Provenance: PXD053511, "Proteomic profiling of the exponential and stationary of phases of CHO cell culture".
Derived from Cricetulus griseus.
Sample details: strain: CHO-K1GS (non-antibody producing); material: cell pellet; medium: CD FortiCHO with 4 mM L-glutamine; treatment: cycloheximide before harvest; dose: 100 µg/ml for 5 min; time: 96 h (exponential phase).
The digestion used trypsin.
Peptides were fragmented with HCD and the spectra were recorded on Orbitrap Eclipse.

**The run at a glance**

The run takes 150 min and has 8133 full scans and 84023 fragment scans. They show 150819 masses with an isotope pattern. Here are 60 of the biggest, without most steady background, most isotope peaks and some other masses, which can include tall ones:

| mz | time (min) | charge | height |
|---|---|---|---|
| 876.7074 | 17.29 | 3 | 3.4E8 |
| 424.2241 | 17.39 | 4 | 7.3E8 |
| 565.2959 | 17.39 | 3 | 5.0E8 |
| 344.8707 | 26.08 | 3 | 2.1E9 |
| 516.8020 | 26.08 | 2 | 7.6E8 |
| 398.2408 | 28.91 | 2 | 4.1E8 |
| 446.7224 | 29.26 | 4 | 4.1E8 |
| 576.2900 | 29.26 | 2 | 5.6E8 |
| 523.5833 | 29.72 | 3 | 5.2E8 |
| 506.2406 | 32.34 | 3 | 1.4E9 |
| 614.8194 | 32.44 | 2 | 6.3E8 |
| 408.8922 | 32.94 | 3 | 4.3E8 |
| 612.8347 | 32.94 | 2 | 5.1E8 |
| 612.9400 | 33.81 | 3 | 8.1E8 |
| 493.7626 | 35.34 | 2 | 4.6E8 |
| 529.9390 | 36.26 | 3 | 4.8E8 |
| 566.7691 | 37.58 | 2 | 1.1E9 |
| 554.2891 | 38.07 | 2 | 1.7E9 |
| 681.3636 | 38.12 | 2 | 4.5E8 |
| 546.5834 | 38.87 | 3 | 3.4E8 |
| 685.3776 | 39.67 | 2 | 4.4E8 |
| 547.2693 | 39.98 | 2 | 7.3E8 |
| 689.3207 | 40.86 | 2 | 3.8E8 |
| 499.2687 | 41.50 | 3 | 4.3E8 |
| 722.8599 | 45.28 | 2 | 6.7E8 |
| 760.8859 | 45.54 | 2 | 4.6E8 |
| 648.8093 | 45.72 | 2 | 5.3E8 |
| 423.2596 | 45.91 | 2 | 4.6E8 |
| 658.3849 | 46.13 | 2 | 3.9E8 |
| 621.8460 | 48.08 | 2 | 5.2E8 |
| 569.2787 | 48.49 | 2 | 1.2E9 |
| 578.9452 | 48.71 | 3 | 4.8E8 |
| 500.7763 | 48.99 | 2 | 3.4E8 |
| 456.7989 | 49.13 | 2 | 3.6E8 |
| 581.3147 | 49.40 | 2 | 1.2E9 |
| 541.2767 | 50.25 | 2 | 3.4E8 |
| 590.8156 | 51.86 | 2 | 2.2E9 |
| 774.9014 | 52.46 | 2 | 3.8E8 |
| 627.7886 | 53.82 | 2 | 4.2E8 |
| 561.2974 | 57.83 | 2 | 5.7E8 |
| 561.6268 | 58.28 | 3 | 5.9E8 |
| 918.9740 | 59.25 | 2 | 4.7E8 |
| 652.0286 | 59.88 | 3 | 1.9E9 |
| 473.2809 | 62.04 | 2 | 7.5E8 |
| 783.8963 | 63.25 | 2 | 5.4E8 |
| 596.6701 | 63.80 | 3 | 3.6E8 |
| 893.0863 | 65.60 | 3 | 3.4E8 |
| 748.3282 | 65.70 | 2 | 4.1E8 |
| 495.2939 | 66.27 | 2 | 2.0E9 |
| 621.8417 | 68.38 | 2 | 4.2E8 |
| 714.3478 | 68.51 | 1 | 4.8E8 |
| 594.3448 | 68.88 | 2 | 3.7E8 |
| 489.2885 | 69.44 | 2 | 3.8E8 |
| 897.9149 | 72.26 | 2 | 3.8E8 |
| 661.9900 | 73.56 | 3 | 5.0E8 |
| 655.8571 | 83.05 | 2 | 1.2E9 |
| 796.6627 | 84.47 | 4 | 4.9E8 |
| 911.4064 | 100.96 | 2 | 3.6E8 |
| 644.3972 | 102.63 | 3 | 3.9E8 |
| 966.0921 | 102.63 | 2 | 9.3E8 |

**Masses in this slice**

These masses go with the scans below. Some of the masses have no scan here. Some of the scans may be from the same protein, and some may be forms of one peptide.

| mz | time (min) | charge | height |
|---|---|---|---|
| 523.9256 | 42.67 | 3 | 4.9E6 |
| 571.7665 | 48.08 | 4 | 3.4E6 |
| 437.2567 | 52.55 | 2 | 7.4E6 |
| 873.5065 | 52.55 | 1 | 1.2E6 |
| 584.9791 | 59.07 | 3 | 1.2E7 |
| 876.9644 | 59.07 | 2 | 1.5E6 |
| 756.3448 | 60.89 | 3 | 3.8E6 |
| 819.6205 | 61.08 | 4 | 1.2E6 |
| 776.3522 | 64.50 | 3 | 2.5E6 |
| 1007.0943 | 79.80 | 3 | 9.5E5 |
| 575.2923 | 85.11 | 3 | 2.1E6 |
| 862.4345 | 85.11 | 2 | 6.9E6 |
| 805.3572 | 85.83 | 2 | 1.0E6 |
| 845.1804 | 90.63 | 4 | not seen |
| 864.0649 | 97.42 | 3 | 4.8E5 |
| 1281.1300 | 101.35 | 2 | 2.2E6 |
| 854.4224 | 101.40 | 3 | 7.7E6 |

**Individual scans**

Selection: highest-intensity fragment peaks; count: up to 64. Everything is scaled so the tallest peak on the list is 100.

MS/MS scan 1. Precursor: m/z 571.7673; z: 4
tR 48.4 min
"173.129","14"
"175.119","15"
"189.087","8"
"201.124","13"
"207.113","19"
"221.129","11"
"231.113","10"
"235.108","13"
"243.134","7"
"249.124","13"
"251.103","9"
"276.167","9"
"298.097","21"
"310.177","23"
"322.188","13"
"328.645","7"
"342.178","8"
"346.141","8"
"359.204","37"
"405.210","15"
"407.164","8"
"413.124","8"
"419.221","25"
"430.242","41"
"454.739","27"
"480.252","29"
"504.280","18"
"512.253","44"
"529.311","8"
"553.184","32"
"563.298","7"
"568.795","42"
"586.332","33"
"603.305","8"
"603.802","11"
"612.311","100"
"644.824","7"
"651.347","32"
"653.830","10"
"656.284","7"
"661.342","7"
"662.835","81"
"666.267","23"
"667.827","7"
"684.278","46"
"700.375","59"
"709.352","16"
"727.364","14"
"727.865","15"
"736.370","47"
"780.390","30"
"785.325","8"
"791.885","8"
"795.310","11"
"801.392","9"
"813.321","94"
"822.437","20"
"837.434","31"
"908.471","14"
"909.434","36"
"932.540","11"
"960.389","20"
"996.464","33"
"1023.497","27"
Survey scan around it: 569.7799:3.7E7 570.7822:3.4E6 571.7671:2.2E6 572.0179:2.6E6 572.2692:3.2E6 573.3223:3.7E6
Hits:
- C(cam)HDGTLEFTSIDAHNGVAPSR, probability 99%
Ion assignments:
y1: 175.119
y3: 359.204
y4: 430.242
y5: 529.311
y6: 586.332
y7: 700.375
y8: 837.434
y8^2+: 419.221
y9: 908.471
y9^2+: 454.739
y10: 1023.497
y10^2+: 512.253
y11^2+: 568.795
y12^2+: 612.311
y13^2+: 662.835
y14^2+: 736.370
b2: 298.097
b3: 413.124
b6: 684.278
b7: 813.321
b7^2+: 407.164
b8: 960.389
y3-17: 342.178
y4-17^2+: 207.113
y12-18^2+: 603.305
y12-17^2+: 603.802
y13-18^2+: 653.830
y14-18^2+: 727.364
y15-18^2+: 791.885
b5-18: 553.184
b6-18: 666.267
b7-18: 795.310
a6: 656.284
a7: 785.325
SI-28 internal: 173.129
TS internal: 189.087
SI internal: 201.124
FT-28 internal: 221.129
FT-18 internal: 231.113
LE internal: 243.134
FT internal: 249.124
y14-18^2+ iso1: 727.865

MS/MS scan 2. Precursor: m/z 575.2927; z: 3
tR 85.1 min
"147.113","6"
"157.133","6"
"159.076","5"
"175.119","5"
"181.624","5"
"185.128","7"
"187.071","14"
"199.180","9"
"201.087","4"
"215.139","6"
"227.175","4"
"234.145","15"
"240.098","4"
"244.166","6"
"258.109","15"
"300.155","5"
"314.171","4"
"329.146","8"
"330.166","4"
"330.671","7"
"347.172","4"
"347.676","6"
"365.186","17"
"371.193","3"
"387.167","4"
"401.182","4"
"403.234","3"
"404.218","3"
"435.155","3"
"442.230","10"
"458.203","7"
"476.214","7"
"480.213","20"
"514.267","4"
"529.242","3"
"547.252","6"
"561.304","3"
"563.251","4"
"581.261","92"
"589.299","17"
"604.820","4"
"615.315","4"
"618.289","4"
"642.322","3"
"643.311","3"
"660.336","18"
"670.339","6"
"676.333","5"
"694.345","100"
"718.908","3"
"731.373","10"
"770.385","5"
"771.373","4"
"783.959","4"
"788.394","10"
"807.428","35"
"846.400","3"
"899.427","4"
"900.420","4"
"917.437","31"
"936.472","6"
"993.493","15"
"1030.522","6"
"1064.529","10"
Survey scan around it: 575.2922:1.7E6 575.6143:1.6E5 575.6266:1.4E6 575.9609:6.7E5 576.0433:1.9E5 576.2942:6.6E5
Hits:
- LAEQFAAGEIITDMSK, probability 99%
Ion assignments:
y1: 147.113
y2: 234.145
y3: 365.186
y4: 480.213
y5: 581.261
y6: 694.345
y6^2+: 347.676
y7: 807.428
y7^2+: 404.218
y8: 936.472
y9: 993.493
y10: 1064.529
b2: 185.128
b3: 314.171
b4: 442.230
b5: 589.299
b6: 660.336
b7: 731.373
b8: 788.394
b9: 917.437
b10: 1030.522
y3-18: 347.172
y5-18: 563.251
y6-18: 676.333
b6-18: 642.322
b6-17: 643.311
b8-17: 771.373
b9-18: 899.427
a2: 157.133
a5: 561.304
GE-28 internal: 159.076
GE internal: 187.071
II-28 internal: 199.180
AE internal: 201.087
IT internal: 215.139
II internal: 227.175
EQ-18 internal: 240.098
EQ internal: 258.109
GEI internal: 300.155
AEQ internal: 329.146
ITD internal: 330.166
AGEI internal: 371.193
TDMS internal: 435.155
AEQF internal: 476.214

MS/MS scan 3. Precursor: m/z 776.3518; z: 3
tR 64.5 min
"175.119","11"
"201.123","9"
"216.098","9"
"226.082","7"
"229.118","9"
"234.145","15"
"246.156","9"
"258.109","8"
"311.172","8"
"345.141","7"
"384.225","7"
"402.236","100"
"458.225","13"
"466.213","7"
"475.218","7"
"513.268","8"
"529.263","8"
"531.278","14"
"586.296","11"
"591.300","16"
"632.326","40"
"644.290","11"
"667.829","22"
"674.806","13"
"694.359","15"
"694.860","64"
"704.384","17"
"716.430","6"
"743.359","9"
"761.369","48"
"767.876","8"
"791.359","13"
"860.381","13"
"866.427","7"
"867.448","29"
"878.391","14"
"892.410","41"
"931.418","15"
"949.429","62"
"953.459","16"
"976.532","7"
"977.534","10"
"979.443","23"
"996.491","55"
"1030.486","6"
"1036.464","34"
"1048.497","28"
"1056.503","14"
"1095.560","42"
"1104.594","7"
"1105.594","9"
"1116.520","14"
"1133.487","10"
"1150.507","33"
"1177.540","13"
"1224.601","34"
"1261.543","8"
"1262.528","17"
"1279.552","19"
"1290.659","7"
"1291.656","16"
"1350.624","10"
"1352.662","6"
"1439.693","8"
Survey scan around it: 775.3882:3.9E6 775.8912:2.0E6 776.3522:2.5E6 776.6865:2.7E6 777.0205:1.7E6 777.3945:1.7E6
Hits:
- DDGKLDFSAVENGSMETEPASK, probability 99%
Ion assignments:
y2: 234.145
y4: 402.236
y5: 531.278
y6: 632.326
y7: 761.369
y8: 892.410
y9: 979.443
y10: 1036.464
y11: 1150.507
y12: 1279.552
b5: 529.263
b6: 644.290
b7: 791.359
b8: 878.391
b9: 949.429
b9^2+: 475.218
b10: 1048.497
b11: 1177.540
b13^2+: 674.806
y4-18: 384.225
y5-18: 513.268
y7-18: 743.359
y11-17: 1133.487
y12-18: 1261.543
y12-17: 1262.528
b8-18: 860.381
b9-18: 931.418
b9-18^2+: 466.213
b10-18: 1030.486
LD-28 internal: 201.123
LD internal: 229.118

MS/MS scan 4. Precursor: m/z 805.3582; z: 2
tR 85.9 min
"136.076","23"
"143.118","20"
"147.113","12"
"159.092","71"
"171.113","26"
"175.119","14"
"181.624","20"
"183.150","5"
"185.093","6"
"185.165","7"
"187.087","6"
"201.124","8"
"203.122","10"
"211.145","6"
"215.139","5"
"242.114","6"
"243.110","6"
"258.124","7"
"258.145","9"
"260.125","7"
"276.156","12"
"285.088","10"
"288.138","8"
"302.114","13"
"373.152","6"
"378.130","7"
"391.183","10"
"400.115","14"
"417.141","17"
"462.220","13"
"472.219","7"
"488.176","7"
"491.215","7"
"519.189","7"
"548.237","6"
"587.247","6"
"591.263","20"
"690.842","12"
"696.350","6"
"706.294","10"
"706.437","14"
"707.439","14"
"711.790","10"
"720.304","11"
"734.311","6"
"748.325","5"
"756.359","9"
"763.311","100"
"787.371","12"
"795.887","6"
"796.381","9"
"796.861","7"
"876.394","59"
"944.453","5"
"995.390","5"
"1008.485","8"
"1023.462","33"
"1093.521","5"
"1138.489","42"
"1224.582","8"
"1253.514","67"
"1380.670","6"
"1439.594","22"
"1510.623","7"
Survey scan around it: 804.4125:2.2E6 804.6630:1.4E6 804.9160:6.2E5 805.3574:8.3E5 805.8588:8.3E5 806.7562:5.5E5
Hits:
- VAWDDFLGDEADEK, probability 99%
Ion assignments:
y1: 147.113
y2: 276.156
y3: 391.183
y4: 462.220
y5: 591.263
y6: 706.294
y7: 763.311
y8: 876.394
y9: 1023.462
y10: 1138.489
y11: 1253.514
y12: 1439.594
y12^2+: 720.304
y13: 1510.623
b2: 171.113
b4: 472.219
b5: 587.247
b6: 734.311
y2-18: 258.145
y7-18^2+: 373.152
y12-17^2+: 711.790
a2: 143.118
AW internal: 258.124
WD internal: 302.114
DDF internal: 378.130
WDD internal: 417.141
AWDD internal: 488.176
DDFL internal: 491.215
imm(W): 159.092

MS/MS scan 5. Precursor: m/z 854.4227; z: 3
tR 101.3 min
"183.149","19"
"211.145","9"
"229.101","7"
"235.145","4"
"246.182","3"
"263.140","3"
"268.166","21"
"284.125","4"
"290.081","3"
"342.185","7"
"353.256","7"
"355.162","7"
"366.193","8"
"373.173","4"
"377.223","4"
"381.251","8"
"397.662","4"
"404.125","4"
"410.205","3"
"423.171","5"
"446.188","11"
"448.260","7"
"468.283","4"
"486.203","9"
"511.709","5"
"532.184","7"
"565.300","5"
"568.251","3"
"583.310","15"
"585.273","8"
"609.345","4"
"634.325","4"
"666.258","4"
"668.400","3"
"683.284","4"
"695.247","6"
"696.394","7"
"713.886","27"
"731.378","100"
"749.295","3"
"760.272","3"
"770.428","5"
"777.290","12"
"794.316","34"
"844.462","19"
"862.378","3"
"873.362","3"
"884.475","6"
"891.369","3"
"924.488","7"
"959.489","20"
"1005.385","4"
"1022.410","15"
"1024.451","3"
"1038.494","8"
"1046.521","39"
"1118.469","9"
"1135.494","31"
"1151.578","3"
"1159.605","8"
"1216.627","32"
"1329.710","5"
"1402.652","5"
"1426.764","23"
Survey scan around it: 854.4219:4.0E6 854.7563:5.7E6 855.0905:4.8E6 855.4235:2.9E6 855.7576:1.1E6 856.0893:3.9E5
Hits:
- VYC(cam)ENQPMLPIGLSDIPGEAMVK, probability 99%
Ion assignments:
y2: 246.182
y3: 377.223
y4: 448.260
y6: 634.325
y7: 731.378
y7^2+: 366.193
y8: 844.462
y9: 959.489
y10: 1046.521
y11: 1159.605
y12: 1216.627
y13: 1329.710
y14: 1426.764
y14^2+: 713.886
y15^2+: 770.428
y17^2+: 884.475
b2: 263.140
b3: 423.171
b5: 666.258
b6: 794.316
b7: 891.369
b8: 1022.410
b9: 1135.494
b12: 1402.652
b6-17: 777.290
b7-18: 873.362
b8-17: 1005.385
b9-17: 1118.469
a2: 235.145
LP-28 internal: 183.149
LP internal: 211.145
PM internal: 229.101
PIG internal: 268.166
PGE internal: 284.125
C(cam)E internal: 290.081
PML internal: 342.185
PGEA internal: 355.162
GLSD internal: 373.173
LPIG internal: 381.251
C(cam)EN internal: 404.125
PIGLS internal: 468.283
PGEAM internal: 486.203
C(cam)ENQ internal: 532.184
PIGLSD internal: 583.310
PGEAMV internal: 585.273
PMLPIG internal: 609.345

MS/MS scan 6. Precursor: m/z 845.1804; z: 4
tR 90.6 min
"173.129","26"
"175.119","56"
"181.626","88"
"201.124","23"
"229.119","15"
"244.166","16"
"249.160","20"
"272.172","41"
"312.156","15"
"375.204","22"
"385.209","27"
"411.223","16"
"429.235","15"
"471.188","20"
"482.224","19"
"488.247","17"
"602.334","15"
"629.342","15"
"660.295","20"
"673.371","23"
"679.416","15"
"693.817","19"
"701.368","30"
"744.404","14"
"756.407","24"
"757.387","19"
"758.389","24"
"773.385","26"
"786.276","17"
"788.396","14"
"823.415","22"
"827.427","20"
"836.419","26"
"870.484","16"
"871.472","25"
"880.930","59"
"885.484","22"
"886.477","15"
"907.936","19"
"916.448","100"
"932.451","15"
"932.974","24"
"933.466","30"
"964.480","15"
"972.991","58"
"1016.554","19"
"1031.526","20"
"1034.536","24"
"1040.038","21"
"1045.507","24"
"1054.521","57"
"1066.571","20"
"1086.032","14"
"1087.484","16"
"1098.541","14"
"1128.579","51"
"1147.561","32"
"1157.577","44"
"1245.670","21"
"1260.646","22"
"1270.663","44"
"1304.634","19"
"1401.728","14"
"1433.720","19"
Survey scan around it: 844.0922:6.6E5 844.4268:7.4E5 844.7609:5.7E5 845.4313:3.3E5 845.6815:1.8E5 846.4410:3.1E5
Hits:
- LGLPIGQGGFGC(cam)IYLADTNSSKPVGSDAPC(cam)VVK, probability 90%
Ion assignments:
y3^2+: 173.129
y5: 602.334
y6: 673.371
y7: 788.396
y9: 932.451
y10: 1031.526
y11: 1128.579
y16^2+: 823.415
y17^2+: 880.930
y18^2+: 916.448
y19^2+: 972.991
y20^2+: 1054.521
b7: 679.416
b12: 1157.577
b13: 1270.663
b14: 1433.720
y18-17^2+: 907.936
y19-17^2+: 964.480
y20-18^2+: 1045.507

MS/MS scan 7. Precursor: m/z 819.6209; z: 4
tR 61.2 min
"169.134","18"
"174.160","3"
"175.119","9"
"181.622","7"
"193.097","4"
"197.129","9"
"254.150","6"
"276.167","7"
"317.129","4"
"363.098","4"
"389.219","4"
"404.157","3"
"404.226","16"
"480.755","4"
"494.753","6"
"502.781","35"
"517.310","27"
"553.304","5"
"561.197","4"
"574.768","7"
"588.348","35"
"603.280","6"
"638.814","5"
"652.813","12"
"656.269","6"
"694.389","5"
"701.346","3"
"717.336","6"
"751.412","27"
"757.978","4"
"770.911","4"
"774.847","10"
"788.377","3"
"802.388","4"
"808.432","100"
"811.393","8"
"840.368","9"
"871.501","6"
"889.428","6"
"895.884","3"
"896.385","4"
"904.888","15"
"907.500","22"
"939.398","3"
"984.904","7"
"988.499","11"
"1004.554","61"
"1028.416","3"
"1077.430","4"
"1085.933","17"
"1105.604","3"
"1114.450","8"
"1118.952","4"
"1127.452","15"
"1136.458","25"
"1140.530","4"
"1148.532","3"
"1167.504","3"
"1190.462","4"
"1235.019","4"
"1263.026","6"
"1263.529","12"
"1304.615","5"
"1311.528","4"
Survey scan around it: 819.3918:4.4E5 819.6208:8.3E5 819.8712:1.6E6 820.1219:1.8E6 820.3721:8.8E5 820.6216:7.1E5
Hits:
- KKEAEDSTVC(cam)GVEDMEC(cam)SDTPVGYAIQTR, probability 99%
Ion assignments:
y1: 175.119
y2: 276.167
y3: 404.226
y4: 517.310
y5: 588.348
y6: 751.412
y7: 808.432
y8: 907.500
y9: 1004.554
y9^2+: 502.781
y10: 1105.604
y10^2+: 553.304
b6: 701.346
b7: 788.377
b8: 889.428
b9: 988.499
b9^2+: 494.753
b10: 1148.532
b10^2+: 574.768
b11^2+: 603.280
b12: 1304.615
b12^2+: 652.813
b13^2+: 717.336
b14^2+: 774.847
b15^2+: 840.368
b16^2+: 904.888
b17^2+: 984.904
b18^2+: 1028.416
b19^2+: 1085.933
b20^2+: 1136.458
b20^3+: 757.978
b23^2+: 1263.026
b16-18^2+: 895.884
b19-17^2+: 1077.430
b20-18^2+: 1127.452
PV-28 internal: 169.134
PV internal: 197.129
PVG internal: 254.150
VC(cam)G internal: 317.129
C(cam)SD internal: 363.098
b16-18^2+ iso1: 896.385
b23^2+ iso1: 1263.529

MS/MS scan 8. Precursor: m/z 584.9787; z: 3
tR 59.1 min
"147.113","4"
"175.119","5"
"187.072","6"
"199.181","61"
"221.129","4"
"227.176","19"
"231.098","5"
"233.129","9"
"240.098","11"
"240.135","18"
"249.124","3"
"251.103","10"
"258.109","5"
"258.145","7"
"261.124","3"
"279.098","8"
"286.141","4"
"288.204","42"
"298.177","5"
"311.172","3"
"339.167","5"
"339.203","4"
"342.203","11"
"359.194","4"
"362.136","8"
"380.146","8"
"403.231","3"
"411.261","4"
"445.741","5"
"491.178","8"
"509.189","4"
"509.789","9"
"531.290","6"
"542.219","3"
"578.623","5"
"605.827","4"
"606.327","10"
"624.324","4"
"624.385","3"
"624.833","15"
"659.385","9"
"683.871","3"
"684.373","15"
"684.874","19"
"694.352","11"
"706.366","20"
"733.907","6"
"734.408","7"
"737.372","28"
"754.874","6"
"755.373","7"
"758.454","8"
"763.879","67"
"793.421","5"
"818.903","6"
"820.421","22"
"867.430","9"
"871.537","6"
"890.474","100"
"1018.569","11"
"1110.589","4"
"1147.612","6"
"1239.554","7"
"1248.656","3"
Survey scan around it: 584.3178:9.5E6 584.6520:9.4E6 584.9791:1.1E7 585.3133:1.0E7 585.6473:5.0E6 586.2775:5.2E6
Hits:
- LLDYTEKPVYQDLR, probability 99%
Ion assignments:
y1: 175.119
y2: 288.204
y3: 403.231
y4: 531.290
y5: 694.352
y6: 793.421
y7: 890.474
y7^2+: 445.741
y8: 1018.569
y8^2+: 509.789
y9: 1147.612
y10: 1248.656
y10^2+: 624.833
y11^2+: 706.366
y12^2+: 763.879
y13^2+: 820.421
b2: 227.176
b3: 342.203
y5-17^2+: 339.167
y12-18^2+: 754.874
y12-17^2+: 755.373
a2: 199.181
TE internal: 231.098
EK-18 internal: 240.135
DY-28 internal: 251.103
EK internal: 258.145
DY internal: 279.098
TEK internal: 359.194
DYT-18 internal: 362.136
DYT internal: 380.146
DYTE internal: 509.189
Likely also present: SPILVATAVAAR/2 at m/z 584.86, with b3 298.177, b4 411.261, y7 659.385, y8 758.454, y9 871.537

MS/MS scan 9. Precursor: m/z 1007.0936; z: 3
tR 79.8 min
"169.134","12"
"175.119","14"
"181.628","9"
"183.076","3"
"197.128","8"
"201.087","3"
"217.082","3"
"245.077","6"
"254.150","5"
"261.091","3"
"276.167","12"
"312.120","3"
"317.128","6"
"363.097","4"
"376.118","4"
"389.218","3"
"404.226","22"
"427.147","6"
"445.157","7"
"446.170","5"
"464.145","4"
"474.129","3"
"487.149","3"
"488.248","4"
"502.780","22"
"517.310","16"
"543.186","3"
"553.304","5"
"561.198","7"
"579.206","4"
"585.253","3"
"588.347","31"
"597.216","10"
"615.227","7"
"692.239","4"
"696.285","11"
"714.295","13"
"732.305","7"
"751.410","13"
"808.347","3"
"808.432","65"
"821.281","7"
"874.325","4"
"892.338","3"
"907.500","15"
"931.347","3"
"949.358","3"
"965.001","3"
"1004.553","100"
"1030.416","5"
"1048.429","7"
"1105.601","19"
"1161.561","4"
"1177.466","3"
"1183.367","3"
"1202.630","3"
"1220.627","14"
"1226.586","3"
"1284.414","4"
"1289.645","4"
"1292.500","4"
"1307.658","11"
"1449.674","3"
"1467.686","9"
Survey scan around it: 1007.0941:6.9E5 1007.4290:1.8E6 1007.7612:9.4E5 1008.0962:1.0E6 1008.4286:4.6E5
Relative to scan 7, the neutral mass is about 256.20 Da lighter. Recurring here: scan 7's y5, y6, y7, y8, y9, y9^2+, y10 and y10^2+. Moved by the same mass: that scan's b6 to 445.157 (b4 here), b9 to 732.305 (b7 here), b10 to 892.338 (b8 here), b12 to 1048.429 (b10 here).
Hits:
- EAEDSTVC(cam)GVEDMEC(cam)SDTPVGYAIQTR, probability 99%
Ion assignments:
y1: 175.119
y2: 276.167
y3: 404.226
y4: 517.310
y5: 588.347
y6: 751.410
y7: 808.432
y8: 907.500
y9: 1004.553
y9^2+: 502.780
y10: 1105.601
y10^2+: 553.304
y11: 1220.627
y12: 1307.658
y13: 1467.686
b2: 201.087
b4: 445.157
b7: 732.305
b8: 892.338
b9: 949.358
b10: 1048.429
b11: 1177.466
b12: 1292.500
y12-18: 1289.645
y13-18: 1449.674
b2-18: 183.076
b3-18: 312.120
b4-18: 427.147
b6-18: 615.227
b7-18: 714.295
b8-18: 874.325
b9-18: 931.347
b10-18: 1030.416
PV-28 internal: 169.134
PV internal: 197.128
DT internal: 217.082
ED internal: 245.077
PVG internal: 254.150
ME internal: 261.091
VC(cam)G internal: 317.128
C(cam)SD internal: 363.097
EDM internal: 376.118
C(cam)GVE internal: 446.170
C(cam)SDT internal: 464.145
PVGYA internal: 488.248

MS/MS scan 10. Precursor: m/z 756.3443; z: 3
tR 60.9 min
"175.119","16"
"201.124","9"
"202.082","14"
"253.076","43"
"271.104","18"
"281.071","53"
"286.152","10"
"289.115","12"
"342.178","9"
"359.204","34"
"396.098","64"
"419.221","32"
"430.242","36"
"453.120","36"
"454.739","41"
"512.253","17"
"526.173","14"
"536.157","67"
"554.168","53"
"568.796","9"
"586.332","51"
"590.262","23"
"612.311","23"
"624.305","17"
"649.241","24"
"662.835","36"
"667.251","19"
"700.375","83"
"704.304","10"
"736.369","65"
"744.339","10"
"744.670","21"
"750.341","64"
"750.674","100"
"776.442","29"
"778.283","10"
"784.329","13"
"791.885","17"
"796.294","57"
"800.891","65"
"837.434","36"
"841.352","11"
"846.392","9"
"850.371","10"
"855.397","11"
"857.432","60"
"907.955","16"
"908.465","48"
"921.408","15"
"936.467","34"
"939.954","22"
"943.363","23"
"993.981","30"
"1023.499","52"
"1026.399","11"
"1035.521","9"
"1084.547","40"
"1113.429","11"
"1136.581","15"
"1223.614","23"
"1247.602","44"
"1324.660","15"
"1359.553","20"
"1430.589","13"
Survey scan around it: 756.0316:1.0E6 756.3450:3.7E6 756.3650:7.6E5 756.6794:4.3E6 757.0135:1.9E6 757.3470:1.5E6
Against scan 1, the neutral mass is about 17.03 Da lighter. The peaks in common include that scan's y9, y9^2+, y10, y10^2+, y11^2+, y12^2+, y13^2+ and y14^2+. Moved by the same mass: scan 1's b2 to 281.071, b3 to 396.098, b6 to 667.251, b7 to 796.294, b8 to 943.363.
Hits:
- C(pyrocam)HDGTLEFTSIDAHNGVAPSR, probability 75%
- something else, probability 25%
Ion assignments:
y1: 175.119
y3: 359.204
y4: 430.242
y6: 586.332
y7: 700.375
y8: 837.434
y8^2+: 419.221
y9: 908.465
y9^2+: 454.739
y10: 1023.499
y10^2+: 512.253
y11: 1136.581
y11^2+: 568.796
y12: 1223.614
y12^2+: 612.311
y13: 1324.660
y13^2+: 662.835
y14^2+: 736.369
y15^2+: 800.891
y16^2+: 857.432
y17^2+: 907.955
y18^2+: 936.467
y19^2+: 993.981
b2: 281.071
b3: 396.098
b4: 453.120
b5: 554.168
b6: 667.251
b7: 796.294
b8: 943.363
b12: 1359.553
b13: 1430.589
b14^2+: 784.329
b15^2+: 841.352
y3-17: 342.178
y15-18^2+: 791.885
b5-18: 536.157
b6-18: 649.241
b7-18: 778.283
b9-18: 1026.399
b10-18: 1113.429
a2: 253.076
a5: 526.173
precursor-18^3+: 750.341
precursor-17^3+: 750.674
SI internal: 201.124

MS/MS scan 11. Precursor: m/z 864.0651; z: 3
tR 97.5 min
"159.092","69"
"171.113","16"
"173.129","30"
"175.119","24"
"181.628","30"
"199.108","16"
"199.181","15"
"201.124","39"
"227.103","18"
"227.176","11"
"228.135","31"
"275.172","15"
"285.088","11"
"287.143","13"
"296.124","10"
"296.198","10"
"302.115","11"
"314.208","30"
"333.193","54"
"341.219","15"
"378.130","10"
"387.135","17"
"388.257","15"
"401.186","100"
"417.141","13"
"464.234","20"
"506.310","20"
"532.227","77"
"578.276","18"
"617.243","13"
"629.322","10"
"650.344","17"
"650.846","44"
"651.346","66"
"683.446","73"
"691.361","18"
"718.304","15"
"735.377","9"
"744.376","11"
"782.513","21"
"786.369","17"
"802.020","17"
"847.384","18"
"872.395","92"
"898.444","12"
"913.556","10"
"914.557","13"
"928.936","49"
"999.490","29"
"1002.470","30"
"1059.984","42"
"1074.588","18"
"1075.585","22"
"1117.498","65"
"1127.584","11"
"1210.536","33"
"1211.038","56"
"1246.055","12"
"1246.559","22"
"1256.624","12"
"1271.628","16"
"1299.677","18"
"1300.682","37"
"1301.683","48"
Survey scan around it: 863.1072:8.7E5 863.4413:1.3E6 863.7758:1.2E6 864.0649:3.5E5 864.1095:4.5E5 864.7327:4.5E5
Compared with scan 4, this peptide measures about 980.47 Da heavier. Shared peaks include scan 4's b2. Moved by the same mass, divided by the ion's charge: scan 4's y1 to 1127.584 (y9 here), y2 to 1256.624 (y10 here), y12^2+ to 1210.536 (y20^2+ here).
Hits:
- VAWDDFLGDEADEKTYNDALFR, probability 99%
Ion assignments:
y1: 175.119
y4: 506.310
y6: 735.377
y7: 898.444
y8: 999.490
y9: 1127.584
y10: 1256.624
y13^2+: 786.369
y15^2+: 872.395
y16^2+: 928.936
y17^2+: 1002.470
y18^2+: 1059.984
y19^2+: 1117.498
y20^2+: 1210.536
y21^2+: 1246.055
b2: 171.113
DDF internal: 378.130
WDD internal: 417.141
imm(W): 159.092
y20^2+ iso1: 1211.038
y21^2+ iso1: 1246.559
Likely also present: SILIDESTQATEPEC(cam)MVPVVLGAK/3 at m/z 863.11, with b2 201.124, y3 275.172, b3 314.208, y4 388.257, y7 683.446, y8 782.513, y9 913.556, y12 1299.677

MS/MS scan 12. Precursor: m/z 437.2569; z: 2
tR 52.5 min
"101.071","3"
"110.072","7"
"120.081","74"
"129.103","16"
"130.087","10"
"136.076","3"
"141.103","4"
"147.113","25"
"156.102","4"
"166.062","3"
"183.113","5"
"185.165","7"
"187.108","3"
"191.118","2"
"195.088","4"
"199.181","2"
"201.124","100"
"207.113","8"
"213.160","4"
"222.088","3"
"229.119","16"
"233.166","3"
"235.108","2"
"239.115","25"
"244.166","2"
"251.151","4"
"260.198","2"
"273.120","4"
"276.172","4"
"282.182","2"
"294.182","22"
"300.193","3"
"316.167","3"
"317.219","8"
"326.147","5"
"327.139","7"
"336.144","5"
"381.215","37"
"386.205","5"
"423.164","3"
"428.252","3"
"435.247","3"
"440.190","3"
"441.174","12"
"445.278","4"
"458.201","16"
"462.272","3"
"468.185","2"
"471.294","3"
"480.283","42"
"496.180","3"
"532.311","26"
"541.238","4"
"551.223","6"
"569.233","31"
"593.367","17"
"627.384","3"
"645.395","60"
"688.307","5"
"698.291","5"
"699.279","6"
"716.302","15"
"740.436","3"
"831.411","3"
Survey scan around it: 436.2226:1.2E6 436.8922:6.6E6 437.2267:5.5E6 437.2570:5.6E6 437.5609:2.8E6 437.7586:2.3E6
Hits:
- DILSQGLK, probability 99%
Ion assignments:
y1: 147.113
y2: 260.198
y3: 317.219
y4: 445.278
y5: 532.311
y6: 645.395
b2: 229.119
y1-18: 129.103
y1-17: 130.087
y3-17: 300.193
y6-18: 627.384
a2: 201.124
precursor-18^2+: 428.252
SQG internal: 273.120
LSQG internal: 386.205
imm(Q): 101.071
Likely also present: THSDQFLVSFK/3 at m/z 436.89, with b2 239.115, y2 294.182, b3 326.147, y3 381.215, b4 441.174, y4 480.283, b5 569.233, y5 593.367, b6 716.302, y6 740.436

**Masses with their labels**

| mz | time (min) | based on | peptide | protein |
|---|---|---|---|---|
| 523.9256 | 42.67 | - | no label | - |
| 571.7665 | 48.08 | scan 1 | C(cam)HDGTLEFTSIDAHNGVAPSR | Vrk1 |
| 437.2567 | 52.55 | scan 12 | DILSQGLK | Vrk1 |
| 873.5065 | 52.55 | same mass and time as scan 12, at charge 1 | DILSQGLK | Vrk1 |
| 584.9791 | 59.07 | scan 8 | LLDYTEKPVYQDLR | Vrk1 |
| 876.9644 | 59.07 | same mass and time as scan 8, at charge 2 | LLDYTEKPVYQDLR | Vrk1 |
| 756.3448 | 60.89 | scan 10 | C(pyrocam)HDGTLEFTSIDAHNGVAPSR (uncertain) | Vrk1, if the peptide is right |
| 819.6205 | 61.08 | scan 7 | KKEAEDSTVC(cam)GVEDMEC(cam)SDTPVGYAIQTR | Vrk1 |
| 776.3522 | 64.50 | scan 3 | DDGKLDFSAVENGSMETEPASK | Vrk1 |
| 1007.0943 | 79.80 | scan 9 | EAEDSTVC(cam)GVEDMEC(cam)SDTPVGYAIQTR | Vrk1 |
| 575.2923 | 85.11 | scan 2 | LAEQFAAGEIITDMSK | Vrk1 |
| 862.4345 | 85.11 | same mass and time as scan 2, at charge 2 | LAEQFAAGEIITDMSK | Vrk1 |
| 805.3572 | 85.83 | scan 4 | VAWDDFLGDEADEK | Cldnd1 |
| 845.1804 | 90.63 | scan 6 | LGLPIGQGGFGC(cam)IYLADTNSSKPVGSDAPC(cam)VVK | Vrk1 |
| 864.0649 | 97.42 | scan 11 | VAWDDFLGDEADEKTYNDALFR | Cldnd1 |
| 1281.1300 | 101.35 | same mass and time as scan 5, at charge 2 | VYC(cam)ENQPMLPIGLSDIPGEAMVK | Csnk2b |
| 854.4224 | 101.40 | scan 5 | VYC(cam)ENQPMLPIGLSDIPGEAMVK | Csnk2b |

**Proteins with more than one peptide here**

- Scans 1, 2, 3, 6, 7, 8, 9 and 12: 8 peptides of Serine/threonine-protein kinase VRK1 (Vrk1, A0A8C2M2U9). These scans cover residues 19-34, 39-71, 220-240, 308-329, 335-356 and 359-387 of its 443 residues. Scan 10 may belong here too.
- Scans 4 and 11: 2 peptides of Claudin domain-containing protein 1 (Cldnd1, A0A3L7HS96). These scans cover residues 49-70 of its 253 residues.